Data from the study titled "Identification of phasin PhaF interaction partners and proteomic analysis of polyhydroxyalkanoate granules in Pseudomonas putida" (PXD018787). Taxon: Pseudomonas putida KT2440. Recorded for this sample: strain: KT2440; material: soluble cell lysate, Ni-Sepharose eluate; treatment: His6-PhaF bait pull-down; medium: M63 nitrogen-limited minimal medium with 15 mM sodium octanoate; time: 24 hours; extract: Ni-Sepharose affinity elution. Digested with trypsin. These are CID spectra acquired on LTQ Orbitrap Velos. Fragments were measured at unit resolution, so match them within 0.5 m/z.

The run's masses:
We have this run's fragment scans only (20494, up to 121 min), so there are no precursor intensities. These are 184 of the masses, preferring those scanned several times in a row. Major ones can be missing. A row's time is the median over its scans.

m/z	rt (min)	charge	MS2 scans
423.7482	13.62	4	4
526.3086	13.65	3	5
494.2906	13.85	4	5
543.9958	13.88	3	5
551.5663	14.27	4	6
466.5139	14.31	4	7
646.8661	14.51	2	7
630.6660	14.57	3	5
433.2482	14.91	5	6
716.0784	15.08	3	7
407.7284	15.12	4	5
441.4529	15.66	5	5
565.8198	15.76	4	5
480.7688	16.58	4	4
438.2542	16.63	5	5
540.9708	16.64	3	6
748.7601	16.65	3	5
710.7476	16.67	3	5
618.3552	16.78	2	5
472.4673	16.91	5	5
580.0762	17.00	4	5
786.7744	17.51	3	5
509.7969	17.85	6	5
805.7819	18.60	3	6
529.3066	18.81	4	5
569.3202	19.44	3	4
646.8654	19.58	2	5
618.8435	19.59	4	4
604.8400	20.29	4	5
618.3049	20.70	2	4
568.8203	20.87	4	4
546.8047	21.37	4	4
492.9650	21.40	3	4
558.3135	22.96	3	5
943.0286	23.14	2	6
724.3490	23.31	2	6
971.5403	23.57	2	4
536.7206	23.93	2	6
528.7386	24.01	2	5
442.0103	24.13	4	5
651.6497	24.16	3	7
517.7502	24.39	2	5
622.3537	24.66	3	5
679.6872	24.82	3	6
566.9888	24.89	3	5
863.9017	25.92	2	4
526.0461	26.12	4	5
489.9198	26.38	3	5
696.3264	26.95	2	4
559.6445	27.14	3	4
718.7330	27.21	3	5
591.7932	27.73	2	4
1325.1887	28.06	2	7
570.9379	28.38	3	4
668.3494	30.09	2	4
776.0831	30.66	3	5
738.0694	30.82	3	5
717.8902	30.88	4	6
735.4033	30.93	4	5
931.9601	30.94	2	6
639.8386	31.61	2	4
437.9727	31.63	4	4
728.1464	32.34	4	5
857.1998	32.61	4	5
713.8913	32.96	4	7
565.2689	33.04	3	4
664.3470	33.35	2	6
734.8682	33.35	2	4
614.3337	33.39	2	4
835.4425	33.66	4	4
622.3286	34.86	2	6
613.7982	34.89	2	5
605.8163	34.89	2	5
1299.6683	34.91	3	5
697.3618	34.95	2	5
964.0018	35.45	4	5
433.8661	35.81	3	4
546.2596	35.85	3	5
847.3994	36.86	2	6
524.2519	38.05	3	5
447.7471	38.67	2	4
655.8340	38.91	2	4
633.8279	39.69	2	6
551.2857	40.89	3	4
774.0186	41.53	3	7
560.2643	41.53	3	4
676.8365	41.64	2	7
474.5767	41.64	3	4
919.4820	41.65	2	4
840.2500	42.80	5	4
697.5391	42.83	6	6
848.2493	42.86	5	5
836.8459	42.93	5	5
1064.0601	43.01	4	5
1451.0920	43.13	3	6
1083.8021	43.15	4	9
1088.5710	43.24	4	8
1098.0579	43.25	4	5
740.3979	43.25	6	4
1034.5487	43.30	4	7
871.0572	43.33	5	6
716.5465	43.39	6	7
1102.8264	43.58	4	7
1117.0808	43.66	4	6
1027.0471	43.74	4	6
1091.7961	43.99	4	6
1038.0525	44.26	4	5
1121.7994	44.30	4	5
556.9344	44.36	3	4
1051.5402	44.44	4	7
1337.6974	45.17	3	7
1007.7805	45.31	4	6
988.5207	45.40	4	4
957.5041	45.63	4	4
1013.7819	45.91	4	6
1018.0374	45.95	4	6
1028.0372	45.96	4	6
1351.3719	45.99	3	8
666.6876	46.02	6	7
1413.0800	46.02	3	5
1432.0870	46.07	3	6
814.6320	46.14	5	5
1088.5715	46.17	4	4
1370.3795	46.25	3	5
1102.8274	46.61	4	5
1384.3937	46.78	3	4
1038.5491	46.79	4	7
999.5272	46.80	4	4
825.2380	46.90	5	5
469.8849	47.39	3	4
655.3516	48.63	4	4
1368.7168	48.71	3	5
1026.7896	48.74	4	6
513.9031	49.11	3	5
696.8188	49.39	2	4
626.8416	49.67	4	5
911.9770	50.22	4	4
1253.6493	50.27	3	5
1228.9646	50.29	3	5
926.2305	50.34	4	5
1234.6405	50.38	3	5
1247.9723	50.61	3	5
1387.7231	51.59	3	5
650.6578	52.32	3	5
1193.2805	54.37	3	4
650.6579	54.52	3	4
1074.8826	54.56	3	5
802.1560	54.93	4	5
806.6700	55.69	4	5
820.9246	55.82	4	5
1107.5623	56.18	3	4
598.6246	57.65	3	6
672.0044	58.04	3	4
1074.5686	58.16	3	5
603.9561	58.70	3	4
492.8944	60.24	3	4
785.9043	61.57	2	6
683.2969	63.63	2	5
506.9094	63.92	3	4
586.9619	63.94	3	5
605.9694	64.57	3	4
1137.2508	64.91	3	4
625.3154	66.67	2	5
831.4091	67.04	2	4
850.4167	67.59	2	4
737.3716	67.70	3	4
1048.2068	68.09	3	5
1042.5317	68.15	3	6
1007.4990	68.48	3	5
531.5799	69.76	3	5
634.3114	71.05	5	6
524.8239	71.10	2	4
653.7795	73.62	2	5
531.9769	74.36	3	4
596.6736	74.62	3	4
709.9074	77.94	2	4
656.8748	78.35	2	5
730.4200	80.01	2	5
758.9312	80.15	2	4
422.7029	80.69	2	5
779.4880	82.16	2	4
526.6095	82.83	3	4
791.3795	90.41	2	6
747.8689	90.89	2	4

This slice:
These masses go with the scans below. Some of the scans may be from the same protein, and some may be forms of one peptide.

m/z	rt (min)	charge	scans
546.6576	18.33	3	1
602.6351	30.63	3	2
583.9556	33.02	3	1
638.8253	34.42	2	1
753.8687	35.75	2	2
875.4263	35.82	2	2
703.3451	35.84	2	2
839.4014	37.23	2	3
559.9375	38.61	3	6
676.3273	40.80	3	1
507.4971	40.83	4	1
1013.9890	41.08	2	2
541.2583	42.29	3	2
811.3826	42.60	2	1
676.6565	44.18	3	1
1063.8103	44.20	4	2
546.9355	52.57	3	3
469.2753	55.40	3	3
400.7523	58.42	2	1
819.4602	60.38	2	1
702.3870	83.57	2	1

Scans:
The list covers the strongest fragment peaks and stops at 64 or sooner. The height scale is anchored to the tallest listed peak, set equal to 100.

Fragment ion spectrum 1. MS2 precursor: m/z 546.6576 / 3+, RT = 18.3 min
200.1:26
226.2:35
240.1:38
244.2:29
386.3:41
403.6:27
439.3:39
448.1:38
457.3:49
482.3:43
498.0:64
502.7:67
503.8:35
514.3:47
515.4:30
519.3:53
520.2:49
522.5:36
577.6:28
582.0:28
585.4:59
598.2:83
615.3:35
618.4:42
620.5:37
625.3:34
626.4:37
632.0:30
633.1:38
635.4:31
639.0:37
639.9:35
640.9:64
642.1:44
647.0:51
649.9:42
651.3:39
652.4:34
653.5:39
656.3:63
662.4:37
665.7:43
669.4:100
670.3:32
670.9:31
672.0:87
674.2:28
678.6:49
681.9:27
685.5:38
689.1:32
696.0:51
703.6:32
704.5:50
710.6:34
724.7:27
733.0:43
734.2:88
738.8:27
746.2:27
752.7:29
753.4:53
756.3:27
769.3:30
Peak identities: y4 386.3; y5 +K 514.3; y6 +A 585.4; y7 +A 656.3; y14++ 662.4; y17++ +AAA 769.3; b3 +TAA 244.2; b17++ 746.2; y2-H2O 200.1
Best candidate: TAAAKPAAKTAAAKPAAK
Certainty: very high, 98%
Other possibilities: -

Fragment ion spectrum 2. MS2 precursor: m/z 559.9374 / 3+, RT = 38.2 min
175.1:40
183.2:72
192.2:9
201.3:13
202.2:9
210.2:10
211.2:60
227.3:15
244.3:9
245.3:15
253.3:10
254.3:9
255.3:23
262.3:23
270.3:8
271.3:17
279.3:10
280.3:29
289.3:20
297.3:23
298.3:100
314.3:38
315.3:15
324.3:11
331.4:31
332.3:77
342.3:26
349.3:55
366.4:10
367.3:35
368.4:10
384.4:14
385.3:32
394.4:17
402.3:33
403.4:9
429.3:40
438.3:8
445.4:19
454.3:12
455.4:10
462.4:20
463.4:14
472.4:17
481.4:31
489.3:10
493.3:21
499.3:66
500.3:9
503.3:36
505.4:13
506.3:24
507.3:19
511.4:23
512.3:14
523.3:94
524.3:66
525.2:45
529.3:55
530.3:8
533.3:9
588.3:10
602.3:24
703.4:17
Peak identities: y5 503.3; y6 +V 602.3; y8++ +SW 438.3; y13++ 703.4; b10++ 588.3; b7++ or b3 402.3
Best candidate: (+57.02)-NTEKEGSSWVGGIEK
Certainty: moderate, 70%
Other possibilities: -

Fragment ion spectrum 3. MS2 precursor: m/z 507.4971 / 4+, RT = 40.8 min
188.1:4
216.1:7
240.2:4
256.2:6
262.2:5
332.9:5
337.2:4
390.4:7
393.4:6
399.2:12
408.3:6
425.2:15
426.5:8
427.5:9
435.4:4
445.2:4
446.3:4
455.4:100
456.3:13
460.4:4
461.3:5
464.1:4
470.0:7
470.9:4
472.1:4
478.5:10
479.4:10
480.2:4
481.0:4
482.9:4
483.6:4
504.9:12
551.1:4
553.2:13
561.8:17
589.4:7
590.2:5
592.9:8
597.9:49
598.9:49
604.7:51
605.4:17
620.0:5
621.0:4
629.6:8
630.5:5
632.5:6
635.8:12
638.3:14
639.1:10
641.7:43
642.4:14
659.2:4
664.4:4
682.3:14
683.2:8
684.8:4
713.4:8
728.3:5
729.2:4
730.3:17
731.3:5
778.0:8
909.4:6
Peak identities: y3 +YSR 425.2; y4 +K 553.2; y5 +E 682.3; y8 +GGI 909.4; y8++ 455.4; y9++ +V 504.9; y10++ +W 597.9; y10+++ 399.2; y11++ +S 641.7; y12++ +S 684.8; y13++ +G 713.4; y14++ +E 778.0; y15+++ +K 561.8; y16+++ +E 604.7; y17+++ +T 638.3; b2 +NT 216.1; b6 659.2; b7-H2O 728.3; a2 188.1; y5 13C 683.2
Best candidate: NTEKEGSSWVGGIEKYSR
Certainty: very high, 99%
Other possibilities: -

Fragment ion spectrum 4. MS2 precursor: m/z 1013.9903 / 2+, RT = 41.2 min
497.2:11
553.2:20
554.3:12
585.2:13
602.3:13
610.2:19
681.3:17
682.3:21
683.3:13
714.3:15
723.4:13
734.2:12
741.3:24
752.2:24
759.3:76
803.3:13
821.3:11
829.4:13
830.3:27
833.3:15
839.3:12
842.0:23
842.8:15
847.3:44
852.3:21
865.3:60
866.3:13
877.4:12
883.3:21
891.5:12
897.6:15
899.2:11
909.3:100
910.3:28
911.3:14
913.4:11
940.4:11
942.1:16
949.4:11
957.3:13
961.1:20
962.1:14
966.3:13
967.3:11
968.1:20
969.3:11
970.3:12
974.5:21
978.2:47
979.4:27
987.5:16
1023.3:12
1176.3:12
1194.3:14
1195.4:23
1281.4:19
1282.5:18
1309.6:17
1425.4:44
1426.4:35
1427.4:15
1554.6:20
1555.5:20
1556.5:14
Same neutral mass as scan 3, in a different charge state and at about the same time. Recurring here: scan 3's y4, y5 and y8.
Peak identities: y4 553.2; y5 +E 682.3; y7 +GI 852.3; y8 +G 909.3; y11 +SWV 1281.4; y13 +GS 1425.4; y14 +E 1554.6; y15++ +K 842.0; b5-NH3 585.2; y8 13C 910.3; y11 13C 1282.5; y13 13C 1426.4; y14 13C 1555.5
Best candidate: NTEKEGSSWVGGIEKYSR
Certainty: very high, 99%
Other possibilities: -

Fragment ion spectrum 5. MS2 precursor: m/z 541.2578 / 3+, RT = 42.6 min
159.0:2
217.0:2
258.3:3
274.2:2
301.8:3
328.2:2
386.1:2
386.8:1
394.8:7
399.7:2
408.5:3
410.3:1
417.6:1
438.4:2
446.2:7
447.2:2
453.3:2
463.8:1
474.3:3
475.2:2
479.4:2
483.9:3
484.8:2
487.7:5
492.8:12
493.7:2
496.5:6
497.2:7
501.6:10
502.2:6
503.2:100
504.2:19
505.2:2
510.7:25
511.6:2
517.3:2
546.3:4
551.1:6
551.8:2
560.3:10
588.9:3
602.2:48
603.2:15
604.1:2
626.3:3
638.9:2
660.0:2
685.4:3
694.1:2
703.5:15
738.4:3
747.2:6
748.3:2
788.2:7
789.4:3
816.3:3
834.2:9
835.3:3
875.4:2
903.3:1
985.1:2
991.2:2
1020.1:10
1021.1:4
Peak identities: y4 446.2; y5 +G 503.2; y6 +V 602.2; y7 +W 788.2; y7++ 394.8; y8 +S 875.4; y8++ 438.4; y12++ 638.9; y13++ +E 703.5; b4 474.3; b7 +EGS 747.2; b8 +S 834.2; b9++ +W 510.7; b10++ +V 560.3; b11++ +G 588.9; b14++ +GIE 738.4; b8-H2O 816.3; b8-H2O++ 408.5; y4 13C 447.2; y5 13C 504.2; b7 13C 748.3; y7 13C 789.4; b8 13C 835.3
Best candidate: N(+0.98)TEKEGSSWVGGIEK
Certainty: very high, 98%
Other possibilities: -

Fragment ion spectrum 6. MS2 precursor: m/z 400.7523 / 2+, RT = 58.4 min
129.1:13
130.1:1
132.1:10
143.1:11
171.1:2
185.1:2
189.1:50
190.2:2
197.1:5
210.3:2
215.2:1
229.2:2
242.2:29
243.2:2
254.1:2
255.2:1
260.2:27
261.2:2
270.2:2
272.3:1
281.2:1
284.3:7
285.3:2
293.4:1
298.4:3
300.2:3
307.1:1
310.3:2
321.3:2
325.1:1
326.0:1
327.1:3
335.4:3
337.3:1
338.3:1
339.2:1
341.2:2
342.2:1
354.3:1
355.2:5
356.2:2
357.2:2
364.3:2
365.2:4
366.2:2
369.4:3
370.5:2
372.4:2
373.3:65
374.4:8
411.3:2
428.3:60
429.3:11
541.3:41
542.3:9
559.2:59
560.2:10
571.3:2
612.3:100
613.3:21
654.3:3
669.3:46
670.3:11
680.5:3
Peak identities: y3 +LLK 373.3; y6 +KPA 669.3; y6++ 335.4; b4 428.3; b6 +LL 654.3; y1-H2O 129.1; y3-H2O 355.2; b2-H2O or y2-H2O 242.2; y2 or b2 260.2; y5 or b5 541.3; y3 13C 374.4; b4 13C 429.3; y6 13C 670.3
Best candidate: MKPALLK
Certainty: high, 90%
Other possibilities: -

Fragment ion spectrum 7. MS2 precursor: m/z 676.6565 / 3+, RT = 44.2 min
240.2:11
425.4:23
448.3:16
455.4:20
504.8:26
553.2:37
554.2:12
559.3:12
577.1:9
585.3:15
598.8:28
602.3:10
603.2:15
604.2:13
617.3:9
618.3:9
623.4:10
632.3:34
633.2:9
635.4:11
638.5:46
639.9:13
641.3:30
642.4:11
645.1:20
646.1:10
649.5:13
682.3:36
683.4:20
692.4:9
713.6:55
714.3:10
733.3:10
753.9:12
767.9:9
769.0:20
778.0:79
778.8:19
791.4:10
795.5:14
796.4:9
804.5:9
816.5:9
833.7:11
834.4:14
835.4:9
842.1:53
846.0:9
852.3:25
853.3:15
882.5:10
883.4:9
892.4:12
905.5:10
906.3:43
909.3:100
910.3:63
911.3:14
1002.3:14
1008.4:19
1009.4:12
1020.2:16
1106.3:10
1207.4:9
Relative to scan 4, the neutral mass is about 0.98 Da heavier. Recurring here: scan 4's y4, y5, y7, y8 and y15++.
Peak identities: y4 553.2; y5 +E 682.3; y6 +I 795.5; y7 +G 852.3; y8 +G 909.3; y9 +V 1008.4; y9++ 504.8; y11++ +SW 641.3; y13++ +GS 713.6; y14++ +E 778.0; y15++ +K 842.1; y16++ +E 906.3; y17+++ +T 638.5; b5 603.2; b12++ 617.3; y8-NH3 892.4; y4 13C 554.2; y5 13C 683.4; y6 13C 796.4; y7 13C 853.3; y8 13C 910.3; y9 13C 1009.4
Best candidate: N(+0.98)TEKEGSSWVGGIEKYSR
Certainty: very high, 98%
Other possibilities: -

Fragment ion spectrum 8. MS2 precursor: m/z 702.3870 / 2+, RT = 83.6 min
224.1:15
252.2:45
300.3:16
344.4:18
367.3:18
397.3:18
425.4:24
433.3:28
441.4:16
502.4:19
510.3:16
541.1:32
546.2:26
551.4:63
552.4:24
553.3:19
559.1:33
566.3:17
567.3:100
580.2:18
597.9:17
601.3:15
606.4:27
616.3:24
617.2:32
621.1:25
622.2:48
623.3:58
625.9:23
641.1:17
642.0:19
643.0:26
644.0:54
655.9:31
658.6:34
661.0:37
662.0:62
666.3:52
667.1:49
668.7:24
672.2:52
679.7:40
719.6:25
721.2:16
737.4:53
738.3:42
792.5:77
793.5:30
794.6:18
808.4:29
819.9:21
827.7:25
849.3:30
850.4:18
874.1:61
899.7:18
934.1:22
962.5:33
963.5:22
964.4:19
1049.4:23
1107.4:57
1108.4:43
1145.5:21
Peak identities: no ion series assigned
Best candidate: no reliable match

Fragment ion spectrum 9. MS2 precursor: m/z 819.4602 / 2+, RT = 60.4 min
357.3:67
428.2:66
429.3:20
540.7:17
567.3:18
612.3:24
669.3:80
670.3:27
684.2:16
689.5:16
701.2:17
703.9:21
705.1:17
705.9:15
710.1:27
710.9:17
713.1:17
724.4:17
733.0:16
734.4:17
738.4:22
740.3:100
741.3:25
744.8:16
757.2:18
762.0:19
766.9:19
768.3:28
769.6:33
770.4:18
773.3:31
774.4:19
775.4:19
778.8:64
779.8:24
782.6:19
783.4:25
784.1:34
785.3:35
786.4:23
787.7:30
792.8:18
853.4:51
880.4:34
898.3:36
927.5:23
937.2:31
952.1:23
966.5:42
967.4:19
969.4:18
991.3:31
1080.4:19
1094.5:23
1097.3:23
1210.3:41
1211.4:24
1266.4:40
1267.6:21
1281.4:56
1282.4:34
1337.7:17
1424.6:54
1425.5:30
Peak identities: y3 +PIK 357.3; y4 +A 428.2; y6 +AL 612.3; y7 +G 669.3; y8 +A 740.3; y9 +I 853.4; y10 +L 966.5; y11 +Q 1094.5; y13 +GD 1266.4; y14 +A 1337.7; y15 +S 1424.6; b8 785.3; b9 +I 898.3; b10 +A 969.4; b12 +GA 1097.3; b13 +L 1210.3; b14 +A 1281.4; b8-NH3 768.3; b9-H2O 880.4; b12-NH3 1080.4; y4 13C 429.3; y7 13C 670.3; y8 13C 741.3; y10 13C 967.4; b13 13C 1211.4; y13 13C 1267.6; b14 13C 1282.4; y15 13C 1425.5
Best candidate: (+57.02)-GVSAGDQLIAGALAPIK
Certainty: moderate, 75%
Other possibilities: -

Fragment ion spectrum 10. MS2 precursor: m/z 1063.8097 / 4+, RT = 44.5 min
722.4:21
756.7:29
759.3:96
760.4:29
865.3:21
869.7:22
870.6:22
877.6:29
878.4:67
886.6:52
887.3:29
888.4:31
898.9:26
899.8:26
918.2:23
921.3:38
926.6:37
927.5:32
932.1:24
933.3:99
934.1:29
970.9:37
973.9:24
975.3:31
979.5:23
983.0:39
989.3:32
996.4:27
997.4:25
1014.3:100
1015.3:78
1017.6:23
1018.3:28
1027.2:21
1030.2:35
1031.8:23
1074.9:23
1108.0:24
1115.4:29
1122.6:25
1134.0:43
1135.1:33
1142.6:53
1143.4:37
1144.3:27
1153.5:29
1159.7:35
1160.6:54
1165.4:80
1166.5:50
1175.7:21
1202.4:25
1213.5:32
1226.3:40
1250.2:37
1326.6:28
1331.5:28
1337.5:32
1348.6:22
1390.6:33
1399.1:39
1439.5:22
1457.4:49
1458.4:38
Peak identities: no ion series assigned
Best candidate: not identified

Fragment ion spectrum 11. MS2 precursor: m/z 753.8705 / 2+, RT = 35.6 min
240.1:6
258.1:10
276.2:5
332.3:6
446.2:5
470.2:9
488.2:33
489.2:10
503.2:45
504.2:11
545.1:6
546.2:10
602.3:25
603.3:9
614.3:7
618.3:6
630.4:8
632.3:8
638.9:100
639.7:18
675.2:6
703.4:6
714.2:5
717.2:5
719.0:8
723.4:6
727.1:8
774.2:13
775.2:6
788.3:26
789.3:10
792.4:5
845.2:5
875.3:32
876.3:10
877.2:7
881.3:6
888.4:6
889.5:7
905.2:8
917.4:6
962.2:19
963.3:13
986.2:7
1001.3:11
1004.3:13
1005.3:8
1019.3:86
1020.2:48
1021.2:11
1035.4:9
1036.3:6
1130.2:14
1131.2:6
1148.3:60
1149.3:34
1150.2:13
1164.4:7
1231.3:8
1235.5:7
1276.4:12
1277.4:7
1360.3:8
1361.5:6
Compared with scan 5, the neutral mass is about 115.03 Da lighter. Shared peaks include scan 5's y4, y5, y6, y7, y8, y12++ and y13++. Shifted by that mass: that scan's b7 to 632.3 (b6 here), b8 to 719.0 (b7 here).
Peak identities: y2 +EK 276.2; y4 +GI 446.2; y5 +G 503.2; y6 +V 602.3; y7 +W 788.3; y8 +S 875.3; y9 +S 962.2; y10 +G 1019.3; y11 +E 1148.3; y12 +K 1276.4; y12++ 638.9; y13++ +E 703.4; b4 488.2; b5 +G 545.1; b6 +S 632.3; b7 +S 719.0; b8 +W 905.2; b9 +V 1004.3; b12 +GGI 1231.3; b13 +E 1360.3; y2-H2O 258.1; y10-H2O 1001.3; b4-H2O 470.2; b6-H2O 614.3; b8-NH3 888.4; b9-H2O 986.2; b4 13C 489.2; y5 13C 504.2; y6 13C 603.3; y7 13C 789.3; y8 13C 876.3; y9 13C 963.3; b9 13C 1005.3; y10 13C 1020.2; y11 13C 1149.3; y12 13C 1277.4; b13 13C 1361.5
Best candidate: TEKEGSSWVGGIEK
Certainty: very high, 99%
Other possibilities: -

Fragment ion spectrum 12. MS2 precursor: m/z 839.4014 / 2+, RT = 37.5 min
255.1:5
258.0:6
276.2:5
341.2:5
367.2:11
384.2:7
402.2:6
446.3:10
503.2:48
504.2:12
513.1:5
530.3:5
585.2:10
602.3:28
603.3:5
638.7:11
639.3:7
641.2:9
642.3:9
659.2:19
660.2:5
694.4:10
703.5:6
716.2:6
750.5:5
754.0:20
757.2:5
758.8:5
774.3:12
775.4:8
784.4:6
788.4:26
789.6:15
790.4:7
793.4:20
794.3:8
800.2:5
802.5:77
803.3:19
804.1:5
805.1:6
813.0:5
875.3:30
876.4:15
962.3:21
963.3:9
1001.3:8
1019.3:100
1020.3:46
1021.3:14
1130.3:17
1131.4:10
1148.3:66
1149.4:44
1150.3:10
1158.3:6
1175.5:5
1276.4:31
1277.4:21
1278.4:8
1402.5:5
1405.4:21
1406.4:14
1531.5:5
Against scan 5, this peptide measures about 56.04 Da heavier. Recurring here: that scan's y4, y5, y6, y7, y8, y12++ and y13++. Moved by the same mass: that scan's b4 to 530.3.
Peak identities: y2 +EK 276.2; y4 +GI 446.3; y5 +G 503.2; y6 +V 602.3; y7 +W 788.4; y8 +S 875.3; y9 +S 962.3; y10 +G 1019.3; y11 +E 1148.3; y12 +K 1276.4; y12++ 638.7; y13 +E 1405.4; y13++ 703.5; y14++ +T 754.0; b4 530.3; b5 +E 659.2; b6 +G 716.2; b10 1175.5; b13 +GGI 1402.5; b14 +E 1531.5; y2-H2O 258.0; y6-NH3 585.2; y10-H2O 1001.3; y11-H2O 1130.3; y13-H2O++ 694.4; b2-H2O 255.1; b3-H2O 384.2; b4-NH3 513.1; b5-H2O 641.2; b10-NH3 1158.3; y5 13C 504.2; y6 13C 603.3; b5 13C 660.2; y8 13C 876.4; y9 13C 963.3; y10 13C 1020.3; y11-H2O 13C 1131.4; y11 13C 1149.4; y12 13C 1277.4; y13 13C 1406.4
Best candidate: (+57.02)-NTEKEGSSWVGGIEK
Certainty: high, 90%
Other possibilities: -

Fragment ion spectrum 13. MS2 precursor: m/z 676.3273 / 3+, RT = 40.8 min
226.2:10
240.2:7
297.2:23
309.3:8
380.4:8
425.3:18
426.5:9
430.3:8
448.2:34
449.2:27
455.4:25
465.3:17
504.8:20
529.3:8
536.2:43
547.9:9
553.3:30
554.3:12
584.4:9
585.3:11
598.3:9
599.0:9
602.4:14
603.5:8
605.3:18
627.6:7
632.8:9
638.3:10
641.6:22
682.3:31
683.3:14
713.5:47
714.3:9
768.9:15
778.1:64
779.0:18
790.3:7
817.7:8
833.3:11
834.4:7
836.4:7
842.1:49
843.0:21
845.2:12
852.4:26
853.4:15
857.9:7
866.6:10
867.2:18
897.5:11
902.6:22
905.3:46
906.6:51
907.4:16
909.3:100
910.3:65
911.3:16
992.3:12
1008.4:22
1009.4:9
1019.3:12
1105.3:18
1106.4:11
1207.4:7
Same neutral mass as scan 3, in a different charge state and at about the same time. Recurring here: scan 3's y8, y8++, y9++, y10++, y11++, y13++, y14++ and y17+++.
Peak identities: y3 +YSR 425.3; y4 +K 553.3; y5 +E 682.3; y7 +GI 852.4; y8 +G 909.3; y8++ 455.4; y9 +V 1008.4; y9++ 504.8; y10++ +W 598.3; y11++ +S 641.6; y13++ +GS 713.5; y14++ +E 778.1; y15++ +K 842.1; y16++ +E 906.6; y17+++ +T 638.3; b5 602.4; b8 +GSS 833.3; b9 +W 1019.3; y4-NH3 536.2; y14-H2O++ 768.9; y16-H2O++ 897.5; y4 13C 554.3; y5 13C 683.3; y7 13C 853.4; y8 13C 910.3; y9 13C 1009.4
Best candidate: NTEKEGSSWVGGIEKYSR
Certainty: very high, 99%
Other possibilities: -

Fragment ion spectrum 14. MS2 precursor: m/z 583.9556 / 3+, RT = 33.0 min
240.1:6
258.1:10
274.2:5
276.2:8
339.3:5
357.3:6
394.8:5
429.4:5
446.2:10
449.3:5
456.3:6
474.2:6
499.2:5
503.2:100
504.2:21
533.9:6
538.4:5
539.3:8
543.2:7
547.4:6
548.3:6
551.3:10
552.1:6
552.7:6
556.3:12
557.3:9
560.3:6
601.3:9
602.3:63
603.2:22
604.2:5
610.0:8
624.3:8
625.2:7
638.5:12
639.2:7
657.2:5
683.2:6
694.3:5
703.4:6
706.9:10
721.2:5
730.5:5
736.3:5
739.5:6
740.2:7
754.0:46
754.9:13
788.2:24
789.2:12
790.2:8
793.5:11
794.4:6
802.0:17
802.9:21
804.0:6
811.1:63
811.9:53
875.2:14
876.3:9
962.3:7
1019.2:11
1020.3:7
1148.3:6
Compared with scan 5, this peptide measures about 128.09 Da heavier. Shared peaks include scan 5's y4, y5, y6, y12++ and y13++. Moved by the same mass, divided by the ion's charge: scan 5's b10++ to 624.3 (b11++ here).
Peak identities: y4 446.2; y5 +G 503.2; y6 +V 602.3; y10 1019.2; y12++ +KE 638.5; y13++ +E 703.4; y14++ +T 754.0; y15++ +N(+0.98) 811.1; b4 474.2; b11++ 624.3; y2-H2O 258.1; b15-H2O++ 793.5; y7 or b7 788.2; b15++ or y15-H2O++ 802.0; b8 or y8 875.2; y5 13C 504.2; y6 13C 603.2; y10 13C 1020.3
Best candidate: KN(+0.98)TEKEGSSWVGGIEK
Certainty: high, 95%
Other possibilities: -

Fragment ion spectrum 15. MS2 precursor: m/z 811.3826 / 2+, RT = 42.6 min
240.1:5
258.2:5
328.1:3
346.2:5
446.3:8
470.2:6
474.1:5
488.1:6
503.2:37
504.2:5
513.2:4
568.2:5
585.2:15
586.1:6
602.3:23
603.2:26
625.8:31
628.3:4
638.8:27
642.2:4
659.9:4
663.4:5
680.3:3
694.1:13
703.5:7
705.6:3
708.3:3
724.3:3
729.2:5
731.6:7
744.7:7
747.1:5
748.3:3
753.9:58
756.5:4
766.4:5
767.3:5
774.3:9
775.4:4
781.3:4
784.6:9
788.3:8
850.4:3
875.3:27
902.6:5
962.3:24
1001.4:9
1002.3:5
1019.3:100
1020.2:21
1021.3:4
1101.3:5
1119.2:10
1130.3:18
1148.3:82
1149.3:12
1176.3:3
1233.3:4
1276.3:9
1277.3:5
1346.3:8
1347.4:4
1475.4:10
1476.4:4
Same neutral mass as scan 5, at another charge and at about the same time. Shared peaks include that scan's b4, b7, y5, y6, y7, y8 and y12++.
Peak identities: y5 503.2; y6 +V 602.3; y7 +W 788.3; y8 +S 875.3; y9 +S 962.3; y10 +G 1019.3; y11 +E 1148.3; y12 +K 1276.3; y12++ 638.8; y14++ +TE 753.9; b4 474.1; b5 +E 603.2; b6 +G 659.9; b7 +S 747.1; b10 +SWV 1119.2; b11 +G 1176.3; b12 +G 1233.3; b13 +I 1346.3; b14 +E 1475.4; y10-H2O 1001.4; y11-H2O 1130.3; y13-H2O++ 694.1; b3-H2O 328.1; b6-H2O 642.2; b7-H2O 729.2; b10-H2O 1101.3; b5-H2O or y6-NH3 585.2; y5 13C 504.2; y11 13C 1149.3; y12 13C 1277.3; b13 13C 1347.4; b14 13C 1476.4
Best candidate: N(+0.98)TEKEGSSWVGGIEK
Certainty: very high, 99%
Other possibilities: -

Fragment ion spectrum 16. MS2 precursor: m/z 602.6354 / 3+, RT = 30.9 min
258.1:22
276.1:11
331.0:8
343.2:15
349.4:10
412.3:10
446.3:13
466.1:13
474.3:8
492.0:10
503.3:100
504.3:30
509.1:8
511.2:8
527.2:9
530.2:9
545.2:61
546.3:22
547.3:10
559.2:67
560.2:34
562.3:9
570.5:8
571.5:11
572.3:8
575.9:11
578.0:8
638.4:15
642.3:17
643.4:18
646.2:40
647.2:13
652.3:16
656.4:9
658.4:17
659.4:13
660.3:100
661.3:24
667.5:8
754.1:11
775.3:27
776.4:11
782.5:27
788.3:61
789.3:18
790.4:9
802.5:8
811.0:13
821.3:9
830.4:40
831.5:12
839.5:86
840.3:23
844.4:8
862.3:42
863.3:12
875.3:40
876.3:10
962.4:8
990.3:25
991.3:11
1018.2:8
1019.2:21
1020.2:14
Peak identities: y2 +EK 276.1; y4 +GI 446.3; y5 +G 503.3; y7 +WV 788.3; y8 +S 875.3; y9 +S 962.4; y14++ 782.5; y15++ +N 839.5; b4 530.2; b5 +K 658.4; b7 +EG 844.4; b8++ +S 466.1; b9 +S 1018.2; b11++ +WV 652.3; b14+++ +GGI 511.2; b15++ +E 830.4; b11-H2O++ 643.4; y5 13C 504.3; y7 13C 789.3; y8 13C 876.3
Best candidate: KNTE(+57.02)KEGSSWVGGIEK
Certainty: low, 40%
Other possibilities: (+57.02)-KNTEKEGSSWVGGIEK [very low, 15%]; KNTEK(+57.02)EGSSWVGGIEK [very low, 5%]

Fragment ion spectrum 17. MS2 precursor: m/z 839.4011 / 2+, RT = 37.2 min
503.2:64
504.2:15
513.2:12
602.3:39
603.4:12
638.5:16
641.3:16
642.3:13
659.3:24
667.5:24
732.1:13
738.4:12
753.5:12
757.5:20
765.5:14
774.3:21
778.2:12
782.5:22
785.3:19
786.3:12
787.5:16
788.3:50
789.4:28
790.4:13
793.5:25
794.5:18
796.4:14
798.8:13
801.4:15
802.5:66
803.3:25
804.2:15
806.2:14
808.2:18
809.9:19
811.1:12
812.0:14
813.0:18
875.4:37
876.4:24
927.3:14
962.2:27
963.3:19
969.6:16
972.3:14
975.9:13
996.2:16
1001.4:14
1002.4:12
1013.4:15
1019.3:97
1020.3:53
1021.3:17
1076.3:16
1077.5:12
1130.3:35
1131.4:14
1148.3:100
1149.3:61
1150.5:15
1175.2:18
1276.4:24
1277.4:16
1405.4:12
Peak identities: y5 503.2; y6 +V 602.3; y7 +W 788.3; y8 +S 875.4; y9 +S 962.2; y10 +G 1019.3; y11 +E 1148.3; y12 +K 1276.4; y14++ +TE(+57.02) 782.5; b5 659.3; b9 1076.3; y10-H2O 1001.4; b4-NH3 513.2; b5-H2O 641.3; b7-H2O 785.3; y5 13C 504.2; y6 13C 603.4; y7 13C 789.4; y8 13C 876.4; y9 13C 963.3; y10 13C 1020.3; y11 13C 1149.3; y12 13C 1277.4
Best candidate: NTE(+57.02)KEGSSWVGGIEK
Certainty: low, 45%
Other possibilities: NTEK(+57.02)EGSSWVGGIEK [very low, 20%]; (+57.02)-NTEKEGSSWVGGIEK [very low, 10%]

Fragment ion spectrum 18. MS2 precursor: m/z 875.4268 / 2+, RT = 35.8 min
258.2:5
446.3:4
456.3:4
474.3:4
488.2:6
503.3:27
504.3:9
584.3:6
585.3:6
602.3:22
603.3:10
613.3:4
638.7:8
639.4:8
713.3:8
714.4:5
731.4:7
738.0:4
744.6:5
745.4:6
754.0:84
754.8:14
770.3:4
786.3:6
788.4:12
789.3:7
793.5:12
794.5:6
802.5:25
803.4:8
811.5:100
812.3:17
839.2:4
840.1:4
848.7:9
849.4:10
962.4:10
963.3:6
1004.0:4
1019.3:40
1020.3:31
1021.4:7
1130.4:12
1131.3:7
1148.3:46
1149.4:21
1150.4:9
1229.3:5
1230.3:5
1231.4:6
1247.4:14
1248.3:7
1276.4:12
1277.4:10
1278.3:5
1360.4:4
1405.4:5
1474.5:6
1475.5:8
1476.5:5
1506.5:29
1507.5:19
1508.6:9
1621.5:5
The same neutral mass as scan 14, in a different charge state, but 3 min later. The peaks in common include that scan's b4, y5, y10, y12++, y14++ and y15++.
Peak identities: y5 503.3; y10 1019.3; y12 +KE 1276.4; y12++ 638.7; y13 +E 1405.4; y14 +T 1506.5; y14++ 754.0; y15 +N(+0.98) 1621.5; y15++ 811.5; b4 474.3; b6 +KE 731.4; b11 1247.4; b14 +GGI 1474.5; b6-H2O 713.3; b11-H2O 1229.3; b11-NH3 1230.3; y6 or b5 602.3; y7 or b7 788.4; b15++ or y15-H2O++ 802.5; y9 or b9 962.4; b10-H2O or y11-H2O 1130.4; y11 or b10 1148.3; y5 13C 504.3; y10 13C 1020.3; b11 13C 1248.3; y12 13C 1277.4; y14 13C 1507.5
Best candidate: KN(+0.98)TEKEGSSWVGGIEK
Certainty: very high, 98%
Other possibilities: -

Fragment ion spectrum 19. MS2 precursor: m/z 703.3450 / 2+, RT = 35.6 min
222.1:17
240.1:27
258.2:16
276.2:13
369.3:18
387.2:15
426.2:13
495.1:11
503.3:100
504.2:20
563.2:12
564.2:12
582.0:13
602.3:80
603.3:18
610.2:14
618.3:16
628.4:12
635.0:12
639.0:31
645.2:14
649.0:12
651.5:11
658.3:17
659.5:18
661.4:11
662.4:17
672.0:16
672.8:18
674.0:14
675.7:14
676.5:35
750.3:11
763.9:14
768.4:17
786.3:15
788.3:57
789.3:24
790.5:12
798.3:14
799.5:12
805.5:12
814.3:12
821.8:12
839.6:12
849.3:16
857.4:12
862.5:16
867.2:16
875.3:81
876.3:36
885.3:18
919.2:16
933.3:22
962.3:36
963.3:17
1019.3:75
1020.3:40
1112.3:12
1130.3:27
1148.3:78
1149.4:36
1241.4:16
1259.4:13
Relative to scan 11, this peptide measures about 101.05 Da lighter. Shared peaks include scan 11's y5, y6, y7, y8, y9, y10, y11 and y12++. Shifted by that mass: scan 11's b4 to 387.2 (b3 here), b12 to 1130.3 (b11 here), b13 to 1259.4 (b12 here).
Peak identities: y2 +EK 276.2; y5 +GGI 503.3; y6 +V 602.3; y7 +W 788.3; y8 +S 875.3; y9 +S 962.3; y10 +G 1019.3; y11 +E 1148.3; y12++ +K 639.0; b3 +EKE 387.2; b11 1130.3; b12 +E 1259.4; y8-H2O 857.4; b2-H2O 240.1; b7-H2O 786.3; b8-H2O 885.3; b11-H2O 1112.3; b12-H2O 1241.4; y5 13C 504.2; y6 13C 603.3; y7 13C 789.3; y8 13C 876.3; y9 13C 963.3; y10 13C 1020.3; y11 13C 1149.4
Best candidate: EKEGSSWVGGIEK
Certainty: very high, 99%
Other possibilities: -

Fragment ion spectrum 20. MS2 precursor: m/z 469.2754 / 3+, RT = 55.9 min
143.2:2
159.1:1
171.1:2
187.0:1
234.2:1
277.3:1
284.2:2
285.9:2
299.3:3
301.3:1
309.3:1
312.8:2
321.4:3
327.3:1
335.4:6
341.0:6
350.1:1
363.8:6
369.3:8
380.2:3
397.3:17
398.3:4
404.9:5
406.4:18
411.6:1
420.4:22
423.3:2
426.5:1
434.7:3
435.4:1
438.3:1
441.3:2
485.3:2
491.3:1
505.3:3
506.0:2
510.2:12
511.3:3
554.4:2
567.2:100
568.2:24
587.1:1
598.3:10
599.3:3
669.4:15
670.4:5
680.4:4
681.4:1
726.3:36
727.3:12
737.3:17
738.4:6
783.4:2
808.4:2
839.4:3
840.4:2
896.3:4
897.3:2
Peak identities: y3 +YSK 397.3; y4 +I 510.2; y5 +G 567.2; y6 +L 680.4; y7 +G 737.3; y7++ 369.3; y8 +A 808.4; y8++ 404.9; y10++ +WL 554.4; b3 +(+57.02)-KIW 485.3; b4 +L 598.3; b5 +A 669.4; b6 +G 726.3; b6++ 363.8; b7 +L 839.4; b7++ 420.4; b8 +G 896.3; b9++ +I 505.3; y3 13C 398.3; y4 13C 511.3; y5 13C 568.2; b4 13C 599.3; b5 13C 670.4; y6 13C 681.4; b6 13C 727.3; y7 13C 738.4; b7 13C 840.4; b8 13C 897.3
Best candidate: (+57.02)-KIWLAGLGIYSK
Certainty: low, 45%
Other possibilities: K(+57.02)IWLAGLGIYSK [very low, 25%]

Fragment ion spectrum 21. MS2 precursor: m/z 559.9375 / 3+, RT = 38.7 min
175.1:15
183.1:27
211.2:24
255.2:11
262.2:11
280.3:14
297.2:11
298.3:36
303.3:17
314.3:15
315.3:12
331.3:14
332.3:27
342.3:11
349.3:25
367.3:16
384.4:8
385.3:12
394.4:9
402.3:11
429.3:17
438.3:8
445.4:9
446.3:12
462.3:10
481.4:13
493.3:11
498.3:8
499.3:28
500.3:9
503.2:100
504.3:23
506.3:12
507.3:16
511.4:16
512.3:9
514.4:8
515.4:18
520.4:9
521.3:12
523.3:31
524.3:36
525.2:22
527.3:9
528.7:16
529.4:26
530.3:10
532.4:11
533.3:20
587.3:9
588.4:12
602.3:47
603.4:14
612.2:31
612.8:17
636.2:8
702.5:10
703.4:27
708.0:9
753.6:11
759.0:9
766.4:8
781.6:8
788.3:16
Same neutral mass as scan 12, at another charge. Recurring here: scan 12's y4, y5, y6, y7 and y13++.
Peak identities: y4 446.3; y5 +G 503.2; y6 +V 602.3; y7 +W 788.3; y8++ +S 438.3; y13++ 703.4; b10++ 588.4; b14++ 766.4; b12-H2O++ 636.2; b7++ or b3 402.3; y5 13C 504.3; y6 13C 603.4
Best candidate: (+57.02)-NTEKEGSSWVGGIEK
Certainty: high, 85%
Other possibilities: -

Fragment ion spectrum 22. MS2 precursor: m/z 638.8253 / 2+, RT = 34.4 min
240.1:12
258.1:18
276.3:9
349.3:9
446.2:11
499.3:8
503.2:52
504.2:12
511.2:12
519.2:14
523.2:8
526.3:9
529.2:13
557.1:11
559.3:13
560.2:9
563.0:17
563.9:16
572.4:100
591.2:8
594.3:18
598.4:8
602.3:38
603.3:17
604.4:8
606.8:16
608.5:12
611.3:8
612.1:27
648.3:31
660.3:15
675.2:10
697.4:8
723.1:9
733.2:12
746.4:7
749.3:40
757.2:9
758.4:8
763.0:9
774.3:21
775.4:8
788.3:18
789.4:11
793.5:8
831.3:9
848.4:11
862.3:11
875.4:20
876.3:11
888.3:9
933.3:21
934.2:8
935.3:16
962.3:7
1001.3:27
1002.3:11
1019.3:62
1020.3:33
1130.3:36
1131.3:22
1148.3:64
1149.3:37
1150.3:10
Against scan 19, this peptide measures about 129.04 Da lighter. The peaks in common include that scan's y5, y6, y7, y8, y9, y10 and y11. Shifted by that mass: that scan's b3 to 258.1 (b2 here), b11 to 1001.3 (b10 here), b12 to 1130.3 (b11 here).
Peak identities: y4 446.2; y5 +G 503.2; y6 +V 602.3; y7 +W 788.3; y8 +S 875.4; y9 +S 962.3; y10 +G 1019.3; y11 +E 1148.3; b2 +KE 258.1; b6 675.2; b7 +V 774.3; b8 +G 831.3; b9 +G 888.3; b10 +I 1001.3; b11 +E 1130.3; b2-H2O 240.1; b7-NH3 757.2; a7 746.4; y5 13C 504.2; y6 13C 603.3; b7 13C 775.4; y7 13C 789.4; y8 13C 876.3; b10 13C 1002.3; y10 13C 1020.3; b11 13C 1131.3; y11 13C 1149.3
Best candidate: KEGSSWVGGIEK
Certainty: very high, 99%
Other possibilities: -

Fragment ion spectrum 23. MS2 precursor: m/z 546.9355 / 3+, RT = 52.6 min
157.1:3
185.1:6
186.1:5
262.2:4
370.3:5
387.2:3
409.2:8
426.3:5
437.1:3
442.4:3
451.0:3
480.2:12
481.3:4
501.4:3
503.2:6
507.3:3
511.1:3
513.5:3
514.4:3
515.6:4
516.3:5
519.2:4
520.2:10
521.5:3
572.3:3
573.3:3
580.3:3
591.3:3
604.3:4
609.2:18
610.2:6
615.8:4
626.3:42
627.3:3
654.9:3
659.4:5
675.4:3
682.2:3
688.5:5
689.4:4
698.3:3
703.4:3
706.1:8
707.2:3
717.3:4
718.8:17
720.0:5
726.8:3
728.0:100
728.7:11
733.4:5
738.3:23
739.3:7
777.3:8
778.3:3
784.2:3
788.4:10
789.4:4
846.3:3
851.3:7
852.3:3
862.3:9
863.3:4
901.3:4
Peak identities: no ion series assigned
Best candidate: no confident match

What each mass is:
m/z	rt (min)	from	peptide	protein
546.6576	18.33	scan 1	TAAAKPAAKTAAAKPAAK	a variant or close relative of Polyhydroxyalkanoate granule-associated protein GA2 (Q88D21)
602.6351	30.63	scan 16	KNTE(+57.02)KEGSSWVGGIEK (only a guess)	Polyhydroxyalkanoate granule-associated protein GA2 (Q88D21), if the peptide is right
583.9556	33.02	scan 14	KN(+0.98)TEKEGSSWVGGIEK	Polyhydroxyalkanoate granule-associated protein GA2 (Q88D21)
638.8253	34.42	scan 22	KEGSSWVGGIEK	Polyhydroxyalkanoate granule-associated protein GA2 (Q88D21)
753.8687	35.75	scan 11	TEKEGSSWVGGIEK	Polyhydroxyalkanoate granule-associated protein GA2 (Q88D21)
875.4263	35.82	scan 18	KN(+0.98)TEKEGSSWVGGIEK	Polyhydroxyalkanoate granule-associated protein GA2 (Q88D21)
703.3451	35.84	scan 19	EKEGSSWVGGIEK	Polyhydroxyalkanoate granule-associated protein GA2 (Q88D21)
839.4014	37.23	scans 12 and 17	(+57.02)-NTEKEGSSWVGGIEK	Polyhydroxyalkanoate granule-associated protein GA2 (Q88D21)
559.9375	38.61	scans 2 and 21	(+57.02)-NTEKEGSSWVGGIEK	Polyhydroxyalkanoate granule-associated protein GA2 (Q88D21)
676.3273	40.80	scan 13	NTEKEGSSWVGGIEKYSR	Polyhydroxyalkanoate granule-associated protein GA2 (Q88D21)
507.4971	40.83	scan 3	NTEKEGSSWVGGIEKYSR	Polyhydroxyalkanoate granule-associated protein GA2 (Q88D21)
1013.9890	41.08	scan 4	NTEKEGSSWVGGIEKYSR	Polyhydroxyalkanoate granule-associated protein GA2 (Q88D21)
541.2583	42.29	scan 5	N(+0.98)TEKEGSSWVGGIEK	Polyhydroxyalkanoate granule-associated protein GA2 (Q88D21)
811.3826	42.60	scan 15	N(+0.98)TEKEGSSWVGGIEK	Polyhydroxyalkanoate granule-associated protein GA2 (Q88D21)
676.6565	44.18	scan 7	N(+0.98)TEKEGSSWVGGIEKYSR	Polyhydroxyalkanoate granule-associated protein GA2 (Q88D21)
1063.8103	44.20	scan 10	unknown	-
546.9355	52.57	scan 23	unknown	-
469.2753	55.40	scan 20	(+57.02)-KIWLAGLGIYSK (only a guess)	Polyhydroxyalkanoate granule-associated protein GA2 (Q88D21), if the peptide is right
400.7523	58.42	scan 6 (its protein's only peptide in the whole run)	MKPALLK	cidA (rests on one peptide)
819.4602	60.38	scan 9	(+57.02)-GVSAGDQLIAGALAPIK (uncertain)	rplB, if the peptide is right
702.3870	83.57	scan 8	unknown	-

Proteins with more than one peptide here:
- Scans 1, 3, 4, 5, 7, 11, 12, 13, 14, 15, 18, 19, 21 and 22: 7 peptides of Polyhydroxyalkanoate granule-associated protein GA2 (PP_5007, Q88D21) or of its close relatives. Scans 2, 16, 17 and 20 may belong here too.